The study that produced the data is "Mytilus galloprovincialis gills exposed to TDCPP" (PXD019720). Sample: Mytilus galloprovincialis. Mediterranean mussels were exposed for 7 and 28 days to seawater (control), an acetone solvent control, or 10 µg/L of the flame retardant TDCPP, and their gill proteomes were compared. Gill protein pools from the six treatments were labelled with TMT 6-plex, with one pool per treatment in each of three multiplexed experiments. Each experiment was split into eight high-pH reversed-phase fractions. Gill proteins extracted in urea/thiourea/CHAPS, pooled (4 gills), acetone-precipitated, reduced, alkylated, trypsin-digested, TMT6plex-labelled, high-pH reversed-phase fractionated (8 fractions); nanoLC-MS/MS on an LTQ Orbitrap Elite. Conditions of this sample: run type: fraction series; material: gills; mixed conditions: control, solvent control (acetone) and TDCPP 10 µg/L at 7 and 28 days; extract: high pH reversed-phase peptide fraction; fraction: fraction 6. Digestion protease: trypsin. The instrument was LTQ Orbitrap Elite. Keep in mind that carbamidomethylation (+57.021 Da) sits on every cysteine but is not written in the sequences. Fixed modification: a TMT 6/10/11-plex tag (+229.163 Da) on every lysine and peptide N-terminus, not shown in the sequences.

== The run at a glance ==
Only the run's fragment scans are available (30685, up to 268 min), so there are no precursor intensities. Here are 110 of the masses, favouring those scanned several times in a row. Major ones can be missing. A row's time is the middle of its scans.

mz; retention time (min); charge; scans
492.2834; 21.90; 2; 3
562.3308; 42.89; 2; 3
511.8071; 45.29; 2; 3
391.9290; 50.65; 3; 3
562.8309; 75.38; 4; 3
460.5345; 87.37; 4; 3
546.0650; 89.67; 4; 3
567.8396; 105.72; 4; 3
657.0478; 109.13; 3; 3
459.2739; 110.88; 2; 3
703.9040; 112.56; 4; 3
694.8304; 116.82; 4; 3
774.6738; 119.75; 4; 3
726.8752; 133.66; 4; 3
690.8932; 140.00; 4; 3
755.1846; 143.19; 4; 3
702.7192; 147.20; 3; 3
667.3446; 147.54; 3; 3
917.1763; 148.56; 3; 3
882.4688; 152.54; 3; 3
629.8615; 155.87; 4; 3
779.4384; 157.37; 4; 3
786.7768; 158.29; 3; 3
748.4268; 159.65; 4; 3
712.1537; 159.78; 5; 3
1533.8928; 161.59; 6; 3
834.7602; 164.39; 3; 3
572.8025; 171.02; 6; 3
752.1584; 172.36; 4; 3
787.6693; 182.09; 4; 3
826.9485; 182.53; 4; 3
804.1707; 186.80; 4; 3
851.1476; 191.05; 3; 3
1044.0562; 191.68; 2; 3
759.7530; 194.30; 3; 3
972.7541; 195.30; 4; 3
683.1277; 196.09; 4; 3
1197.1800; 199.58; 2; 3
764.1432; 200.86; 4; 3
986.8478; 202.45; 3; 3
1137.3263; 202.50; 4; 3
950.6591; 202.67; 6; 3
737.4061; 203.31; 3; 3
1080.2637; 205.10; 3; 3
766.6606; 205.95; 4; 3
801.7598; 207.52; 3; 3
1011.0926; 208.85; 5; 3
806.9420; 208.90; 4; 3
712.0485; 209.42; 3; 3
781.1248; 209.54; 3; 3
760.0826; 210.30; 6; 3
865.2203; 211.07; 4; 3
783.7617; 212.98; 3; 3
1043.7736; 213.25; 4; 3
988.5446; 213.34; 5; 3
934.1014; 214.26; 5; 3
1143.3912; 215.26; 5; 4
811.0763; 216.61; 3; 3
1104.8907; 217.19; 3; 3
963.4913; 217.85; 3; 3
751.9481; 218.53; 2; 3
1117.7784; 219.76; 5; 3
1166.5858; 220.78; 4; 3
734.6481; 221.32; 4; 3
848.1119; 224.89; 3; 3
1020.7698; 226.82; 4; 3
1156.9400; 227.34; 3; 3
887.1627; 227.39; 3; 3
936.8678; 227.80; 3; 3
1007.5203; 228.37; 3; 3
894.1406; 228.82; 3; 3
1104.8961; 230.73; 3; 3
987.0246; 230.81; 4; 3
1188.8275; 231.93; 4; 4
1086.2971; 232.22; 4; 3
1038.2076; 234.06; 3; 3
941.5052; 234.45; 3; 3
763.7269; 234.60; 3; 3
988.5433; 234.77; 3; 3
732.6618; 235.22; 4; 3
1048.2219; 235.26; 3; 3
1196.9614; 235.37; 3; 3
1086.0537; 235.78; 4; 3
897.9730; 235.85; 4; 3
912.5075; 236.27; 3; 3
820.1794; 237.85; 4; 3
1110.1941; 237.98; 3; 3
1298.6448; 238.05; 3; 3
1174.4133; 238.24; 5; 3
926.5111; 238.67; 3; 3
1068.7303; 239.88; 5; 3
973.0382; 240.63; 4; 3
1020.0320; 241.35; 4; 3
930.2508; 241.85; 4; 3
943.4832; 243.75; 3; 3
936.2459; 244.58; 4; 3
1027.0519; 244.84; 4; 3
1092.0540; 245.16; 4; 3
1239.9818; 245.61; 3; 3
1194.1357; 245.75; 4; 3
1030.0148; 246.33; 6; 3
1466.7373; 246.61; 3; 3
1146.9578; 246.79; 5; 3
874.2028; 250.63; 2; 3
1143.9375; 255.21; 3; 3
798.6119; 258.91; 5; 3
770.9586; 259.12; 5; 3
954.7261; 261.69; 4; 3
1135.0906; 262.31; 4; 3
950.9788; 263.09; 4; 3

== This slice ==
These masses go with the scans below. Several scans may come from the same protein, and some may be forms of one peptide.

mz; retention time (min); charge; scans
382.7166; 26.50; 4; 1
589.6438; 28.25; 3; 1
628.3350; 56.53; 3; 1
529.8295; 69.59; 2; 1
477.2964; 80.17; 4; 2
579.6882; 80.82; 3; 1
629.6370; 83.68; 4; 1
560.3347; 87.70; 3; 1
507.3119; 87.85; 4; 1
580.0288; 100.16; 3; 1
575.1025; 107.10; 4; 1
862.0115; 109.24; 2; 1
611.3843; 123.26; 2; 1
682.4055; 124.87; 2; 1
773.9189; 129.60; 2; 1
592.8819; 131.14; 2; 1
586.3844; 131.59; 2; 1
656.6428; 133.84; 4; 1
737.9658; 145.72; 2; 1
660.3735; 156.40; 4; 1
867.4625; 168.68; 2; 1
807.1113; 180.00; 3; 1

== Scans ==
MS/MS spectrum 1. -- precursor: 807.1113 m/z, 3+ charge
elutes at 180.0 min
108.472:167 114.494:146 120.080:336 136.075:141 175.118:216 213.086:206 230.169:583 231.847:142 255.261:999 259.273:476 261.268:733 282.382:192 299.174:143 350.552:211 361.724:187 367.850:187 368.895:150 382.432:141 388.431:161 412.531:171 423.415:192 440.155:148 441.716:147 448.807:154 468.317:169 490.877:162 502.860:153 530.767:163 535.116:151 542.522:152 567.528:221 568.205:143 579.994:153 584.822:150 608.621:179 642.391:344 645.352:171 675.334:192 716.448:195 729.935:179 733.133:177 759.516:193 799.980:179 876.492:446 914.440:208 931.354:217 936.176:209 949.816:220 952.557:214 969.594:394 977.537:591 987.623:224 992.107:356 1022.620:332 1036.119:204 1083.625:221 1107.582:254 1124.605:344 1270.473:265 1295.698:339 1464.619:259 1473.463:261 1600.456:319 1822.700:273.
Proposed sequence: RLEILDNPDFTSFPVSAIR (90%)
From: LRRCT domain-containing protein (MGAL_10B069031, A0A8B6BKV3)
What each peak is: 977.537 [y(9)], 230.169 [cleaved tag], 876.492 [y(8)], 969.594 [b(6)], 642.391 [y(6)], 1124.605 [y(10)], 1295.698 [b(9)], 120.080 [imm. F], 1107.582 [y(10)-NH3], 1083.625 [b(7)], 175.118 [y(1)], 952.557 [b(6)-NH3]

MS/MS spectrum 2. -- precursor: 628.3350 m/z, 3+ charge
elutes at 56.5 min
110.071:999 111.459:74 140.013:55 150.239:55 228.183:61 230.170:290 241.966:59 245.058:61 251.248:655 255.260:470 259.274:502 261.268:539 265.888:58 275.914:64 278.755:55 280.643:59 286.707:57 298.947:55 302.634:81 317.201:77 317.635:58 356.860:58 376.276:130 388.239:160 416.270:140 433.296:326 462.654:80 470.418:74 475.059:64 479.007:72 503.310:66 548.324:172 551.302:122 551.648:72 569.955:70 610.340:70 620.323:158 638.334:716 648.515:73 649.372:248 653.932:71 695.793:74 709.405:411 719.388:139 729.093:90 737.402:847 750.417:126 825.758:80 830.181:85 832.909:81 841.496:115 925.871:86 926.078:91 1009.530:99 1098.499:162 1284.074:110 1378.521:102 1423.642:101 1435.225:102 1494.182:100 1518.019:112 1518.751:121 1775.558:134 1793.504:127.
Proposed sequence: ASYSVHGTTTTN(+0.98)GK (98%)
From: Ig-like domain-containing protein (MGAL_10B014430, A0A8B6GQQ8)
What each peak is: 110.071 [imm. H], 737.402 [b(5)], 638.334 [b(4)], 709.405 [a(5)], 433.296 [y(2)], 230.170 [cleaved tag], 649.372 [y(4)], 548.324 [y(3)], 388.239 [b(2)], 620.323 [b(4)-H2O], 416.270 [y(2)-NH3], 719.388 [b(5)-H2O], 376.276 [y(1)], 750.417 [y(5)], 551.302 [b(3)], 1009.530 [y(8)], 610.340 [a(4)]

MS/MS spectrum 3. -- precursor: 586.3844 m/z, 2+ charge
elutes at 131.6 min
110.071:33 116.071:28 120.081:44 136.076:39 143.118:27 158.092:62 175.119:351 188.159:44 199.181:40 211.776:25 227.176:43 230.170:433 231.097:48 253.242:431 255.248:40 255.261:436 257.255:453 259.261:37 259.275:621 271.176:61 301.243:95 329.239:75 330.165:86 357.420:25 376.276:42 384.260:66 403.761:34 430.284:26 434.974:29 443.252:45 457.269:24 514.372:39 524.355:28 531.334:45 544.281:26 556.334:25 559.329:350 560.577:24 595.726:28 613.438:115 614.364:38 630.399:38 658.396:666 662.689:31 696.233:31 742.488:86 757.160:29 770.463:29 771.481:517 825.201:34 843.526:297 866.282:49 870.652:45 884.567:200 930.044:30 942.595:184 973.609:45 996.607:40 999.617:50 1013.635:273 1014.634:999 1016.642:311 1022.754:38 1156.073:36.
Proposed sequence: VTEVILIR (99%)
From: Heterogeneous nuclear ribonucleoprotein G (MGAL_10B022968, A0A8B6DM48)
What each peak is: 658.396 [b(4)], 771.481 [b(5)], 230.170 [cleaved tag], 175.119 [y(1)], 559.329 [b(3)], 843.526 [y(7)], 884.567 [b(6)], 613.438 [y(5)], 301.243 [a(1)], 742.488 [y(6)], 330.165 [internal TEV], 329.239 [b(1)], 384.260 [y(3)-NH3], 158.092 [y(1)-NH3], 271.176 [y(2)-NH3], 443.252 [internal TEVI], 531.334 [a(3)], 514.372 [y(4)], 630.399 [a(4)], 430.284 [b(2)]

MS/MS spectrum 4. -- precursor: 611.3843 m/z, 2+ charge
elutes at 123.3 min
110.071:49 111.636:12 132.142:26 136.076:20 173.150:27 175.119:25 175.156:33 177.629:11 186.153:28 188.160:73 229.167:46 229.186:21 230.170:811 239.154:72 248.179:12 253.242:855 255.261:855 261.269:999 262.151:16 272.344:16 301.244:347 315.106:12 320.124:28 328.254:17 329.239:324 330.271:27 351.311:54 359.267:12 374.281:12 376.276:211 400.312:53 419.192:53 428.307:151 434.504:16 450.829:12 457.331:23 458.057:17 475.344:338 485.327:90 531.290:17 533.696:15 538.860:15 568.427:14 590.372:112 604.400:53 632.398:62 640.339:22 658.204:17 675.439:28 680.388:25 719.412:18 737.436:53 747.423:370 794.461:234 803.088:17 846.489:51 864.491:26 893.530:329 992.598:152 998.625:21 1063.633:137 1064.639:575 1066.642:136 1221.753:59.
Proposed sequence: VVGFDVK (99%)
From: Protein scribble (MGAL_10B085492, A0A8B6F0T3)
What each peak is: 230.170 [cleaved tag], 747.423 [b(5)], 301.244 [a(1)], 475.344 [y(2)], 893.530 [y(6)], 329.239 [b(1)], 794.461 [y(5)], 376.276 [y(1)], 428.307 [b(2)], 590.372 [y(3)], 485.327 [b(3)], 632.398 [b(4)], 1221.753 [precursor], 419.192 [internal VGFD], 737.436 [y(4)], 400.312 [a(2)], 604.400 [a(4)], 846.489 [b(6)], 320.124 [internal GFD], 457.331 [a(3)]

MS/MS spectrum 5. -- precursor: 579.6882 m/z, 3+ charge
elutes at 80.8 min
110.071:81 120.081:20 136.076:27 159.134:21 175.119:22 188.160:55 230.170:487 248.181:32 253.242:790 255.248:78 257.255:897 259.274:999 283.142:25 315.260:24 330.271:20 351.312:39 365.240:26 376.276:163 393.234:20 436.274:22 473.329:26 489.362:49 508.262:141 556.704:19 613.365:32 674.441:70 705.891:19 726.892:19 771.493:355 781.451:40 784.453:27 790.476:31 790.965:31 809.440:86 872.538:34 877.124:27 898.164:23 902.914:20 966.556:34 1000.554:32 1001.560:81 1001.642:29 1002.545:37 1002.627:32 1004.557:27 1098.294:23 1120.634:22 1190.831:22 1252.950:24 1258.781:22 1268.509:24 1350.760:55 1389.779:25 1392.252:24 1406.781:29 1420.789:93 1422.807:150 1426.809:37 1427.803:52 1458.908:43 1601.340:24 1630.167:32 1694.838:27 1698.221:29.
Proposed sequence: YDKTPGQLK (99%)
From: LRRCT domain-containing protein (MGAL_10B069031, A0A8B6BKV3)
What each peak is: 230.170 [cleaved tag], 771.493 [y(5)], 376.276 [y(1)], 508.262 [b(2)], 674.441 [y(4)], 489.362 [y(2)], 872.538 [y(6)], 966.556 [b(4)], 136.076 [imm. Y], 365.240 [a(1)], 1120.634 [b(6)], 393.234 [b(1)]

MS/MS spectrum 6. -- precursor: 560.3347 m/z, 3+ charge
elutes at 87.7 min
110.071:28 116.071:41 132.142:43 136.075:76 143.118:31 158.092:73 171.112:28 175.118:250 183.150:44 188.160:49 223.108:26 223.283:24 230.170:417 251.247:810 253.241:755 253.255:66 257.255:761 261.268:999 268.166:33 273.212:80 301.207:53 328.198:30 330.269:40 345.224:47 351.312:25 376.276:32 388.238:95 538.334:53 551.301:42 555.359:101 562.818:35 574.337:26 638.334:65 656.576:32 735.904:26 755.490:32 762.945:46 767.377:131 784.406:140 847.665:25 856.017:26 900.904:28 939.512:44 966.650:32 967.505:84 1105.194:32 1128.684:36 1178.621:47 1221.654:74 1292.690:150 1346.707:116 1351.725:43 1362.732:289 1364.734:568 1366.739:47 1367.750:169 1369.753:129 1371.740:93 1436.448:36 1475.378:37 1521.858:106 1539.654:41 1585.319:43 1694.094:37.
Proposed sequence: no reliable match

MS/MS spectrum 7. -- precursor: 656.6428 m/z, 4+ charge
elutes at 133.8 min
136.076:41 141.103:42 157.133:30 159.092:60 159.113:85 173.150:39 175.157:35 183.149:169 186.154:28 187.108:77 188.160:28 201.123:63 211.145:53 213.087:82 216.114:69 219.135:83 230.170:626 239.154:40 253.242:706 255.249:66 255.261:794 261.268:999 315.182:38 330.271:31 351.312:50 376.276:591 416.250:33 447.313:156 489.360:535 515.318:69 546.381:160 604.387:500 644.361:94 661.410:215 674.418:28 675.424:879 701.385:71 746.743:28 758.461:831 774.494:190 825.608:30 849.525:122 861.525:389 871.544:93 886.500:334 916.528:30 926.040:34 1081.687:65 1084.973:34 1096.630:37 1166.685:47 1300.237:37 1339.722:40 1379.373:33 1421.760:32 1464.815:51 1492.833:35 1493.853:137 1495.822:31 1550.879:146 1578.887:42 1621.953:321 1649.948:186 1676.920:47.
Proposed sequence: KFDKN(+0.98)GDGVISVADLK (99%)
From: EF-hand domain-containing protein (MGAL_10B017415, A0A8B6ELY9)
What each peak is: 675.424 [y(4)], 230.170 [cleaved tag], 376.276 [y(1)], 489.360 [y(2)], 604.387 [y(3)], 861.525 [y(6)], 1621.953 [a(9)], 661.410 [b(5)(2+)], 774.494 [y(5)], 1649.948 [b(9)], 1550.879 [b(8)], 1493.853 [b(7)], 849.525 [b(3)], 916.528 [b(11)-H2O(2+)]

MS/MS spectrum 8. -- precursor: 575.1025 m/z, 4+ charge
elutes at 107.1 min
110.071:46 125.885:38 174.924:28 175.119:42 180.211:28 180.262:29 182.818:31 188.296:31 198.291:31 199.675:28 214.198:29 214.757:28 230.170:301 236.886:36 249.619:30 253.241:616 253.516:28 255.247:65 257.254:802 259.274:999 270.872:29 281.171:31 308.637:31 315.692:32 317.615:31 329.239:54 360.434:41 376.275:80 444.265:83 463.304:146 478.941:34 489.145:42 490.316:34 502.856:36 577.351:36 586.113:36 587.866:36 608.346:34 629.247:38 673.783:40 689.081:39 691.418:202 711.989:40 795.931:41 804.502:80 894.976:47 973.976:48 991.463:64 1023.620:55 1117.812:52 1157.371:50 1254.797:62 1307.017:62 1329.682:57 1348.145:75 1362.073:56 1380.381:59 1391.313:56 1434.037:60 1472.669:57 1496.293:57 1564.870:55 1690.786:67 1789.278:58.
Proposed sequence: VDKDKGYIDLSK (90%)
From: Eukaryotic translation initiation factor 2 subunit 1 (MGAL_10B055447, A0A8B6DKW8)
What each peak is: 230.170 [cleaved tag], 691.418 [y(4)], 463.304 [y(2)], 444.265 [b(2)], 804.502 [y(5)], 376.275 [y(1)], 329.239 [b(1)]

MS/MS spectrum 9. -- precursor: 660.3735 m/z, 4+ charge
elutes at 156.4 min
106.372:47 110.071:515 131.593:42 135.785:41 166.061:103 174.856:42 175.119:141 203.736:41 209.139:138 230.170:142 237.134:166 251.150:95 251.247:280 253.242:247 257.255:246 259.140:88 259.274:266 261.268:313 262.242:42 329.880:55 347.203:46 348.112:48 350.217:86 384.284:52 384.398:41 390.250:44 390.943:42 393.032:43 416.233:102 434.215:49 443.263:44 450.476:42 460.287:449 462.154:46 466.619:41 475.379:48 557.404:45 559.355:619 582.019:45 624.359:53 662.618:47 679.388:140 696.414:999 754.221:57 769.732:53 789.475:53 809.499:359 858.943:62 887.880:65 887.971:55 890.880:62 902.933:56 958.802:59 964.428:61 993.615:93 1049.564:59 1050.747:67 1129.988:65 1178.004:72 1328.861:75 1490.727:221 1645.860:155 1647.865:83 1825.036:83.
Proposed sequence: DALKGWGTNEDAIIHVIATR (90%)
From: Annexin (MGAL_10B023205, A0A8B6D3G0)
What each peak is: 696.414 [y(6)], 559.355 [y(5)], 110.071 [imm. H], 460.287 [y(4)], 809.499 [y(7)], 237.134 [internal HV], 1645.860 [b(11)], 230.170 [cleaved tag], 175.119 [y(1)], 679.388 [y(6)-NH3], 209.139 [internal HV-CO], 416.233 [b(2)], 251.150 [internal IH], 993.615 [y(9)], 259.140 [y(2)-NH3], 350.217 [internal IHV], 858.943 [b(12)(2+)], 347.203 [y(3)], 443.263 [y(4)-NH3]

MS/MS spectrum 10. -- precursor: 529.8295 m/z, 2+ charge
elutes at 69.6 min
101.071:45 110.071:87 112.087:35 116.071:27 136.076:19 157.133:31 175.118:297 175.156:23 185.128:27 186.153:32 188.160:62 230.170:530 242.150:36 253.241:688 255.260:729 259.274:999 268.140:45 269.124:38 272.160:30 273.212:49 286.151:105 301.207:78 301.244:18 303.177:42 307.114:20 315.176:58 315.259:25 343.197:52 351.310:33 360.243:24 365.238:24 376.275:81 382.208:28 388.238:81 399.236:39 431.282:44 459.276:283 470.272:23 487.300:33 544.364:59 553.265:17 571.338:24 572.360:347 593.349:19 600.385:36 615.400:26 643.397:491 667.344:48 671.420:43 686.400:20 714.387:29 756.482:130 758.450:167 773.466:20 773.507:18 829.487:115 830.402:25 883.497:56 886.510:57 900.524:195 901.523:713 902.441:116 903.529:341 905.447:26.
Proposed sequence: ASAIALQR (99%)
From: Dihydrolipoamide acetyltransferase component of pyruvate dehydrogenase complex (MGAL_10B026532, A0A8B6D484)
What each peak is: 230.170 [cleaved tag], 643.397 [b(5)], 572.360 [b(4)], 175.118 [y(1)], 459.276 [b(3)], 758.450 [y(7)], 756.482 [b(6)], 286.151 [y(2)-NH3], 388.238 [b(2)], 301.207 [b(1)], 544.364 [a(4)], 343.197 [internal SAIA], 273.212 [a(1)], 101.071 [imm. Q], 431.282 [a(3)], 671.420 [y(6)], 303.177 [y(2)], 399.236 [y(3)-NH3], 600.385 [y(5)], 112.087 [imm. R-NH3], 487.300 [y(4)], 272.160 [internal SAI], 615.400 [a(5)], 360.243 [a(2)], 470.272 [y(4)-NH3]

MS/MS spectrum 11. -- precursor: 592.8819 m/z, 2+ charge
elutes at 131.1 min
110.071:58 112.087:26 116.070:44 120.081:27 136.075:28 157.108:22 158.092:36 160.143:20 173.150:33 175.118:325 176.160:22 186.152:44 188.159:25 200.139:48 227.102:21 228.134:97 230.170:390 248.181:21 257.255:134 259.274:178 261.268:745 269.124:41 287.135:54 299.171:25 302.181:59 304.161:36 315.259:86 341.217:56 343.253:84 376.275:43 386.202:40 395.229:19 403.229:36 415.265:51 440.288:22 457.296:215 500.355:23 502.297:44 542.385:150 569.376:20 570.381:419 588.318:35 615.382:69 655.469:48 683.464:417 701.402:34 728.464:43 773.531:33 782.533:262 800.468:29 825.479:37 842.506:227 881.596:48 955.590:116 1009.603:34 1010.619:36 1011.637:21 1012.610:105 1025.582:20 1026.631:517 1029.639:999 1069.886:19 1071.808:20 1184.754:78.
Proposed sequence: LNIIVVER (99%)
From: Uncharacterized protein (MGAL_10B012568, A0A8B6HRH3)
What each peak is: 570.381 [b(3)], 683.464 [b(4)], 230.170 [cleaved tag], 175.118 [y(1)], 782.533 [b(5)], 842.506 [y(7)], 457.296 [b(2)], 542.385 [a(3)], 315.259 [a(1)], 343.253 [b(1)], 1184.754 [precursor], 615.382 [y(5)], 341.217 [internal NII], 287.135 [y(2)-NH3], 655.469 [a(4)], 881.596 [b(6)], 502.297 [y(4)], 728.464 [y(6)], 386.202 [y(3)-NH3], 825.479 [y(7)-NH3], 403.229 [y(3)], 158.092 [y(1)-NH3], 304.161 [y(2)], 112.087 [imm. R-NH3], 440.288 [internal NIIV], 157.108 [y(1)-H2O]

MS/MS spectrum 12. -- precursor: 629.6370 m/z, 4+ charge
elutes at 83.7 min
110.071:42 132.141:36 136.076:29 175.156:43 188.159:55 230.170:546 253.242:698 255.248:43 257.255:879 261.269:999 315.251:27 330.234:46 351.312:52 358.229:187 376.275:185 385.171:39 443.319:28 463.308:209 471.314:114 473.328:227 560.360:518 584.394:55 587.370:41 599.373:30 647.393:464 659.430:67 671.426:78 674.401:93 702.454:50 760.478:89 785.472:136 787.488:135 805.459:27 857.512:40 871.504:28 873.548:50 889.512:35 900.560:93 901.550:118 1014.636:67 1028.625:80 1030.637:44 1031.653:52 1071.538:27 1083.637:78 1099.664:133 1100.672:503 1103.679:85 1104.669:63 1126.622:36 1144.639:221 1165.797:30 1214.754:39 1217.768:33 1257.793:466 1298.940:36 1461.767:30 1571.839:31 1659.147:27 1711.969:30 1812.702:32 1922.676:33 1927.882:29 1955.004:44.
Proposed sequence: KDAQIKPGTEISPSK (99%)
From: Protein scribble (MGAL_10B085492, A0A8B6F0T3)
What each peak is: 230.170 [cleaved tag], 560.360 [y(3)], 647.393 [y(4)], 1144.639 [y(9)], 463.308 [y(2)], 376.275 [y(1)], 901.550 [b(4)], 760.478 [y(5)], 1014.636 [b(5)], 702.454 [b(2)], 385.171 [internal PGTE], 1126.622 [y(9)-H2O], 889.512 [y(6)], 871.504 [y(6)-H2O]

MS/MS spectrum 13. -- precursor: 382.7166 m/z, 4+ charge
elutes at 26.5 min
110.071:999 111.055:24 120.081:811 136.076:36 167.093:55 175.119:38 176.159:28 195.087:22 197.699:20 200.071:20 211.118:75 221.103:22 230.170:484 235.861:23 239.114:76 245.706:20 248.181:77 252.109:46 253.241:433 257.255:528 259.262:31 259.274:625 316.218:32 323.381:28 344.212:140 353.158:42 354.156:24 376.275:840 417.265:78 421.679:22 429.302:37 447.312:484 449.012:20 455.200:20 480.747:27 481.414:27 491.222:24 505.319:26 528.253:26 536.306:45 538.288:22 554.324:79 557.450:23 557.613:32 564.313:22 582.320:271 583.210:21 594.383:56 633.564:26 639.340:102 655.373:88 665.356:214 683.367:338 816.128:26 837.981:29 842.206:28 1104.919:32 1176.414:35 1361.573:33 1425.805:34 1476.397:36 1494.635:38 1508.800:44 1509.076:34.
Proposed sequence: NTHTHNFAK (99%)
From: Peptidase M3A/M3B catalytic domain-containing protein (MGAL_10B067215, A0A8B6FN77)
What each peak is: 110.071 [imm. H], 376.275 [y(1)], 120.081 [imm. F], 447.312 [y(2)], 230.170 [cleaved tag], 683.367 [b(4)], 582.320 [b(3)], 665.356 [b(4)-H2O], 344.212 [b(1)], 655.373 [a(4)], 554.324 [a(3)], 417.265 [a(2)], 239.114 [internal TH], 211.118 [internal TH-CO], 594.383 [y(3)], 252.109 [internal HN], 353.158 [internal THN], 429.302 [y(2)-H2O], 316.218 [a(1)], 564.313 [b(3)-H2O], 221.103 [internal TH-H2O]

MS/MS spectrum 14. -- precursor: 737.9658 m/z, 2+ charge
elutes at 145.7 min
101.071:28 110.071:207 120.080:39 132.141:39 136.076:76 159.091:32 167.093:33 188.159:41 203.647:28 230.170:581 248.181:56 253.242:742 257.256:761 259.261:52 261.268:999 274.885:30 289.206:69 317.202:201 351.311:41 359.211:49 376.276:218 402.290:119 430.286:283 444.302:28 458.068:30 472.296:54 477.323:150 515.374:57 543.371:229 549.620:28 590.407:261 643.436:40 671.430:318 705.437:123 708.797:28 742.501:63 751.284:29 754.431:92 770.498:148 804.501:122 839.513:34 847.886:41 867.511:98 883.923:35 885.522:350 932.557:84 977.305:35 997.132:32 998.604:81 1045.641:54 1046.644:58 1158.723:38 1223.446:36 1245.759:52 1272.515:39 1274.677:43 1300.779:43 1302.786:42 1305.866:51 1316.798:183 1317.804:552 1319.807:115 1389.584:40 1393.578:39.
Proposed sequence: SLLQVDLTK (98%)
From: cAMP-dependent protein kinase (MGAL_10B009927, A0A8B6GIT1)
What each peak is: 230.170 [cleaved tag], 885.522 [b(6)], 671.430 [b(4)], 430.286 [b(2)], 590.407 [y(3)], 543.371 [b(3)], 376.276 [y(1)], 317.202 [b(1)], 477.323 [y(2)], 770.498 [b(5)], 705.437 [y(4)], 804.501 [y(5)], 402.290 [a(2)], 867.511 [b(6)-H2O], 932.557 [y(6)], 998.604 [b(7)], 289.206 [a(1)], 742.501 [a(5)], 1046.644 [y(7)+i], 515.374 [a(3)], 1045.641 [y(7)], 643.436 [a(4)], 1158.723 [y(8)], 101.071 [imm. Q]

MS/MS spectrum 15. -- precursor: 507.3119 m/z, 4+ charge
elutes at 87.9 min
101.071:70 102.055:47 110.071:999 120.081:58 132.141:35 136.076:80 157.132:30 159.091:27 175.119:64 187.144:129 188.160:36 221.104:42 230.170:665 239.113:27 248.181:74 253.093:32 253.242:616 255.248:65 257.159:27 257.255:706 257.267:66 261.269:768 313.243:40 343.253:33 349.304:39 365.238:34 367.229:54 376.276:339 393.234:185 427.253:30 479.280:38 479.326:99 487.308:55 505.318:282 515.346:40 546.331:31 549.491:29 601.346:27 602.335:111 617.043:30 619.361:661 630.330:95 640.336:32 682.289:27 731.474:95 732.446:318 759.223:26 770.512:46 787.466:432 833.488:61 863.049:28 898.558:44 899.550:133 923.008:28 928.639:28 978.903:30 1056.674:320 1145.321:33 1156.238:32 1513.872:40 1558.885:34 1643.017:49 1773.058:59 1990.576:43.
Proposed sequence: LKQVEHTLNEK (99%)
From: cAMP-dependent protein kinase (MGAL_10B009927, A0A8B6GIT1)
What each peak is: 110.071 [imm. H], 230.170 [cleaved tag], 619.361 [y(3)], 376.276 [y(1)], 1056.674 [b(5)], 732.446 [y(4)], 505.318 [y(2)], 602.335 [y(3)-NH3], 101.071 [imm. Q], 833.488 [y(5)], 487.308 [y(2)-H2O], 102.055 [imm. E], 343.253 [b(1)], 601.346 [y(3)-H2O]

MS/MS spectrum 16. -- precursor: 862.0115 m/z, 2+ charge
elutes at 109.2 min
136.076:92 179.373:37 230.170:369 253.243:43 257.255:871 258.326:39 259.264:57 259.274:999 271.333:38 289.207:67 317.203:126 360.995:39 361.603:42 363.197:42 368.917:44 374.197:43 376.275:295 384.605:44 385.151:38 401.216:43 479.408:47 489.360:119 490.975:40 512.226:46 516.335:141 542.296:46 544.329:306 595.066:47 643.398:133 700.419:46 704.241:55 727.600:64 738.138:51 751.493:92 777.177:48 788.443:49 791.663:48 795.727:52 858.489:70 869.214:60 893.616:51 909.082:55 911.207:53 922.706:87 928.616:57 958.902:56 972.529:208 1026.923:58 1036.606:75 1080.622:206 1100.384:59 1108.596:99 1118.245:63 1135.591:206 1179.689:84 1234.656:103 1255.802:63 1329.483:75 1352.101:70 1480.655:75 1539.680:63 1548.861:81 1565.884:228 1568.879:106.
Proposed sequence: SQVVGGTNYVIK (99%)
From: Cystatin domain-containing protein (MGAL_10B004860, A0A8B6CU16)
What each peak is: 230.170 [cleaved tag], 544.329 [b(3)], 376.275 [y(1)], 972.529 [b(8)], 1080.622 [y(8)], 1135.591 [b(9)], 516.335 [a(3)], 643.398 [b(4)], 317.203 [b(1)], 489.360 [y(2)], 1234.656 [b(10)], 751.493 [y(4)], 136.076 [imm. Y], 1179.689 [y(9)], 858.489 [b(7)], 289.207 [a(1)], 700.419 [b(5)]

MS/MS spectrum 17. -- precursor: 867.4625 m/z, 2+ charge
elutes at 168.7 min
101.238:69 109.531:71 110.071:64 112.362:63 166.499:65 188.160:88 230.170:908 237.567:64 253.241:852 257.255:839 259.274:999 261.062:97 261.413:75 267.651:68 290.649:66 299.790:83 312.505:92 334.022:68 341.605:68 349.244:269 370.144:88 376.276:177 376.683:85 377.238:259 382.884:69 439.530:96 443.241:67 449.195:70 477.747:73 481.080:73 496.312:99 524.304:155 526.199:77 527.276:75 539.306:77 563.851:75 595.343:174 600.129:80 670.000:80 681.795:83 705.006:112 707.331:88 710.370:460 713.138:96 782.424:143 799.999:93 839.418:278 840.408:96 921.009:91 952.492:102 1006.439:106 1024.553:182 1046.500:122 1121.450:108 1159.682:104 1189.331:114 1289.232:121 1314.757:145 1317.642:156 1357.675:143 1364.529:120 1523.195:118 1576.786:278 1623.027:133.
Proposed sequence: FFADELTSSMK (99%)
From: Annexin (MGAL_10B023205, A0A8B6D3G0)
What each peak is: 230.170 [cleaved tag], 710.370 [b(4)], 839.418 [b(5)], 349.244 [a(1)], 377.238 [b(1)], 1024.553 [y(7)], 376.276 [y(1)], 595.343 [b(3)], 524.304 [b(2)], 1357.675 [y(10)], 782.424 [y(5)], 952.492 [b(6)], 496.312 [a(2)]

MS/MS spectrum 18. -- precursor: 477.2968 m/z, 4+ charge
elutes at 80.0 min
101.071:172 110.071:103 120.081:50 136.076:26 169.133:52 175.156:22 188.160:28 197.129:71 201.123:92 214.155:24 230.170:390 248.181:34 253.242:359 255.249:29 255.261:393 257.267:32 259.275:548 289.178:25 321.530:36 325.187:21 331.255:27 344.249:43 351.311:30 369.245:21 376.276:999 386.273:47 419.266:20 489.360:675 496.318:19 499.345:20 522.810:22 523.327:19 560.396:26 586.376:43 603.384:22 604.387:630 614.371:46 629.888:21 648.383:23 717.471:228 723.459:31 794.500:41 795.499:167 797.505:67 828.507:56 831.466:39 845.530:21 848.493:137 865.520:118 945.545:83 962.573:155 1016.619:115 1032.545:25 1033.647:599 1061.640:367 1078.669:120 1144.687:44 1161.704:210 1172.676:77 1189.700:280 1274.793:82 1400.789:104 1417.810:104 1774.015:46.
Proposed sequence: RPRPEPVQLDLK (99%)
From: Aldehyde dehydrogenase (NAD+) (MGAL_10B059249, A0A8B6EPI5)
What each peak is: 376.276 [y(1)], 489.360 [y(2)], 604.387 [y(3)], 1033.647 [a(7)], 230.170 [cleaved tag], 1061.640 [b(7)], 1189.700 [b(8)], 717.471 [y(4)], 1161.704 [a(8)], 101.071 [imm. Q], 962.573 [b(6)], 848.493 [b(5)-NH3], 865.520 [b(5)], 1400.789 [b(10)-NH3], 1417.810 [b(10)], 945.545 [b(6)-NH3], 1172.676 [b(8)-NH3], 197.129 [internal PV], 828.507 [y(5)-NH3], 169.133 [internal PV-CO], 386.273 [b(1)], 586.376 [y(3)-H2O], 321.530 [b(6)(3+)], 289.178 [b(5)(3+)], 522.810 [b(7)-NH3(2+)], 325.187 [internal PVQ], 845.530 [y(5)]

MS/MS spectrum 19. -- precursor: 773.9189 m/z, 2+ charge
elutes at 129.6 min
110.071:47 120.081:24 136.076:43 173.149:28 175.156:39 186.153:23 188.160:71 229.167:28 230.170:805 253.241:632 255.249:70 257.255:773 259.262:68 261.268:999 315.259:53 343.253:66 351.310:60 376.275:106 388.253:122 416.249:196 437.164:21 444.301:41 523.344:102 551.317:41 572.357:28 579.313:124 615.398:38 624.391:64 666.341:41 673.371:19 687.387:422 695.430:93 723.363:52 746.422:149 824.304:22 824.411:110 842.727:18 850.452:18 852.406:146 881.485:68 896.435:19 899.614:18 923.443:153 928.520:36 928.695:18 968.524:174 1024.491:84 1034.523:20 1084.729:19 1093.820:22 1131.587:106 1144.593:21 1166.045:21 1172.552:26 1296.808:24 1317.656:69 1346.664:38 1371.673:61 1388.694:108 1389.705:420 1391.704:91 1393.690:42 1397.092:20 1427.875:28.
Proposed sequence: WYSGEATFK (99%)
From: Ig-like domain-containing protein (MGAL_10B014430, A0A8B6GQQ8)
What each peak is: 230.170 [cleaved tag], 416.249 [b(1)], 968.524 [y(7)], 923.443 [b(6)], 852.406 [b(5)], 579.313 [b(2)], 388.253 [a(1)], 824.411 [a(5)], 376.275 [y(1)], 1131.587 [y(8)], 523.344 [y(2)], 695.430 [y(4)], 1024.491 [b(7)], 881.485 [y(6)], 624.391 [y(3)], 723.363 [b(4)], 136.076 [imm. Y], 666.341 [b(3)], 551.317 [a(2)], 120.081 [imm. F], 437.164 [internal YSGE]

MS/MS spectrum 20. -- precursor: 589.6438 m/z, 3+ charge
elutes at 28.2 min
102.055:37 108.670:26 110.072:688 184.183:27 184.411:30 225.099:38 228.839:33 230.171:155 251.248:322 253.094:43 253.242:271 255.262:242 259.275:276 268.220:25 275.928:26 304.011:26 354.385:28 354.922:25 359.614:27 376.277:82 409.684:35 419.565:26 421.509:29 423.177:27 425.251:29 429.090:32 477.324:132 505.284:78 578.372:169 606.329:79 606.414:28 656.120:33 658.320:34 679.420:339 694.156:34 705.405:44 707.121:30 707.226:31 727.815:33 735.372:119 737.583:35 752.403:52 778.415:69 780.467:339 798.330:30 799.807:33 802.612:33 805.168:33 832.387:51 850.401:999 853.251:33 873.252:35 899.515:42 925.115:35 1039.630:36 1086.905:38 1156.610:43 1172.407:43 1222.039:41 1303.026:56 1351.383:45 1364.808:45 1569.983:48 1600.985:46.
Proposed sequence: STSTEDHTTTTK (99%)
From: Dihydrolipoamide acetyltransferase component of pyruvate dehydrogenase complex (MGAL_10B026532, A0A8B6D484)
What each peak is: 850.401 [b(6)], 110.072 [imm. H], 679.420 [y(4)], 780.467 [y(5)], 578.372 [y(3)], 230.171 [cleaved tag], 477.324 [y(2)], 735.372 [b(5)], 376.277 [y(1)], 606.329 [b(4)], 505.284 [b(3)], 832.387 [b(6)-H2O], 253.094 [internal DH], 899.515 [y(6)-H2O], 225.099 [internal DH-CO], 102.055 [imm. E]

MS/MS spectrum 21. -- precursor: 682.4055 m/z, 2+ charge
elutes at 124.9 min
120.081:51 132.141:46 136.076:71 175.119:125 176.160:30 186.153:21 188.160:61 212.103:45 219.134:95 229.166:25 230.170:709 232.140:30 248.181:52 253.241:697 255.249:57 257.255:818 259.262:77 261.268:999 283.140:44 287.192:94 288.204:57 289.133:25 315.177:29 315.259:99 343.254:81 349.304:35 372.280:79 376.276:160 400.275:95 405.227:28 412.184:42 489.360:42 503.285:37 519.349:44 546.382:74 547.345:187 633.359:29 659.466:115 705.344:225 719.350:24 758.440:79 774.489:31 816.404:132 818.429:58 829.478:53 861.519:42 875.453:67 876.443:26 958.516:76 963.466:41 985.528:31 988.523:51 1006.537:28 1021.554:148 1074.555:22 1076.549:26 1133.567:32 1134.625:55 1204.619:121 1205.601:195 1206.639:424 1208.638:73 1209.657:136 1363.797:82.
Proposed sequence: ICSDLGLK (99%)
From: Intraflagellar transport protein 88 homolog (MGAL_10B025693, A0A8B6FP75)
What each peak is: 230.170 [cleaved tag], 705.344 [b(4)], 376.276 [y(1)], 1021.554 [y(7)], 659.466 [y(4)], 315.259 [a(1)], 1363.797 [precursor], 343.254 [b(1)], 546.382 [y(3)], 875.453 [b(6)], 818.429 [b(5)], 861.519 [y(6)], 489.360 [y(2)], 503.285 [b(2)], 774.489 [y(5)]

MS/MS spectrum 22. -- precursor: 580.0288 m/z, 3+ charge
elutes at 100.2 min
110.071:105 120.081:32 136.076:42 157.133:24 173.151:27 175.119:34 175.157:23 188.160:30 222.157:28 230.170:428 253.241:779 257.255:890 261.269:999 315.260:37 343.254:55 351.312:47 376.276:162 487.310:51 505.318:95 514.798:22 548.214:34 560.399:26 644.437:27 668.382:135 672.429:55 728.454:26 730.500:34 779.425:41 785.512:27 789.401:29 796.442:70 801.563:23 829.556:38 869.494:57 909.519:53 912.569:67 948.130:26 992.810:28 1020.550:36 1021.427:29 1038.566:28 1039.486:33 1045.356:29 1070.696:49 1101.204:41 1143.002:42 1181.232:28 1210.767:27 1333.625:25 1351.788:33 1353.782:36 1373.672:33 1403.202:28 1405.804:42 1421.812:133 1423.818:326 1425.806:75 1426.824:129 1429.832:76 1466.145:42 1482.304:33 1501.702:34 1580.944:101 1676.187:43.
Proposed sequence: LKELQYEK (90%)
From: Mitochondria-eating protein C-terminal domain-containing protein (MGAL_10B031409, A0A8B6FAB4)
What each peak is: 230.170 [cleaved tag], 376.276 [y(1)], 668.382 [y(3)], 505.318 [y(2)], 796.442 [y(4)], 343.254 [b(1)], 909.519 [y(5)], 487.310 [y(2)-H2O], 1070.696 [b(5)], 136.076 [imm. Y], 829.556 [b(3)], 315.260 [a(1)], 1020.550 [y(6)-H2O], 1038.566 [y(6)], 801.563 [a(3)]

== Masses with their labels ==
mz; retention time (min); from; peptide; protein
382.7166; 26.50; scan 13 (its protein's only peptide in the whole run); NTHTHNFAK; Peptidase M3A/M3B catalytic domain-containing protein (A0A8B6FN77) (rests on one peptide)
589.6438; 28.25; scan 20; STSTEDHTTTTK; Dihydrolipoamide acetyltransferase component of pyruvate dehydrogenase complex (A0A8B6D484)
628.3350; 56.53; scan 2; ASYSVHGTTTTN(+0.98)GK; Ig-like domain-containing protein (A0A8B6GQQ8)
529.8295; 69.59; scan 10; ASAIALQR; Dihydrolipoamide acetyltransferase component of pyruvate dehydrogenase complex (A0A8B6D484)
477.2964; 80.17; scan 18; RPRPEPVQLDLK; Aldehyde dehydrogenase (NAD+) (A0A8B6EPI5)
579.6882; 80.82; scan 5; YDKTPGQLK; LRRCT domain-containing protein (A0A8B6BKV3)
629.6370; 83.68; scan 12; KDAQIKPGTEISPSK; Protein scribble (A0A8B6F0T3)
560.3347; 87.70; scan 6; unknown; -
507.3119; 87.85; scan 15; LKQVEHTLNEK; cAMP-dependent protein kinase (A0A8B6GIT1)
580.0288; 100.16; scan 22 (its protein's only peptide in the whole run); LKELQYEK; Mitochondria-eating protein C-terminal domain-containing protein (A0A8B6FAB4) (rests on one peptide)
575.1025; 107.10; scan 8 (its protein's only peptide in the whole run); VDKDKGYIDLSK; Eukaryotic translation initiation factor 2 subunit 1 (A0A8B6DKW8) (rests on one peptide)
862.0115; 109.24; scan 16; SQVVGGTNYVIK; Cystatin domain-containing protein (A0A8B6CU16)
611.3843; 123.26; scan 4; VVGFDVK; Protein scribble (A0A8B6F0T3)
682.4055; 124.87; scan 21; ICSDLGLK; Intraflagellar transport protein 88 homolog (A0A8B6FP75)
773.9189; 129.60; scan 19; WYSGEATFK; Ig-like domain-containing protein (A0A8B6GQQ8)
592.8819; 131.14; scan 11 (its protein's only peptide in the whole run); LNIIVVER; Uncharacterized protein (A0A8B6HRH3) (rests on one peptide)
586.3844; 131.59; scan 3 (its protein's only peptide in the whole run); VTEVILIR; Heterogeneous nuclear ribonucleoprotein G (A0A8B6DM48) (rests on one peptide)
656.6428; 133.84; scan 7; KFDKN(+0.98)GDGVISVADLK; EF-hand domain-containing protein (A0A8B6ELY9)
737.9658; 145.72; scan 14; SLLQVDLTK; cAMP-dependent protein kinase (A0A8B6GIT1)
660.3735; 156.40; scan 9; DALKGWGTNEDAIIHVIATR; Annexin (A0A8B6D3G0)
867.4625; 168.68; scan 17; FFADELTSSMK; Annexin (A0A8B6D3G0)
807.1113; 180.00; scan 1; RLEILDNPDFTSFPVSAIR; LRRCT domain-containing protein (A0A8B6BKV3)

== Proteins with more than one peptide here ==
- Scans 1 and 5: 2 peptides of LRRCT domain-containing protein (MGAL_10B069031, A0A8B6BKV3). These scans cover residues 202-220 and 866-874 of its 951 residues.
- Scans 2 and 19: 2 peptides of Ig-like domain-containing protein (MGAL_10B014430, A0A8B6GQQ8). These scans cover residues 119-132 and 152-160 of its 226 residues.
- Scans 4 and 12: 2 peptides of Protein scribble (MGAL_10B085492, A0A8B6F0T3). These scans cover residues 431-437 and 1171-1185 of its 1525 residues.
- Scans 9 and 17: 2 peptides of Annexin (MGAL_10B023205, A0A8B6D3G0). These scans cover residues 79-98 and 337-347 of its 406 residues.
- Scans 10 and 20: 2 peptides of Dihydrolipoamide acetyltransferase component of pyruvate dehydrogenase complex (MGAL_10B026532, A0A8B6D484). These scans cover residues 152-163 and 308-315 of its 481 residues.
- Scans 14 and 15: 2 peptides of cAMP-dependent protein kinase (MGAL_10B009927, A0A8B6GIT1). These scans cover residues 83-93 and 272-280 of its 351 residues.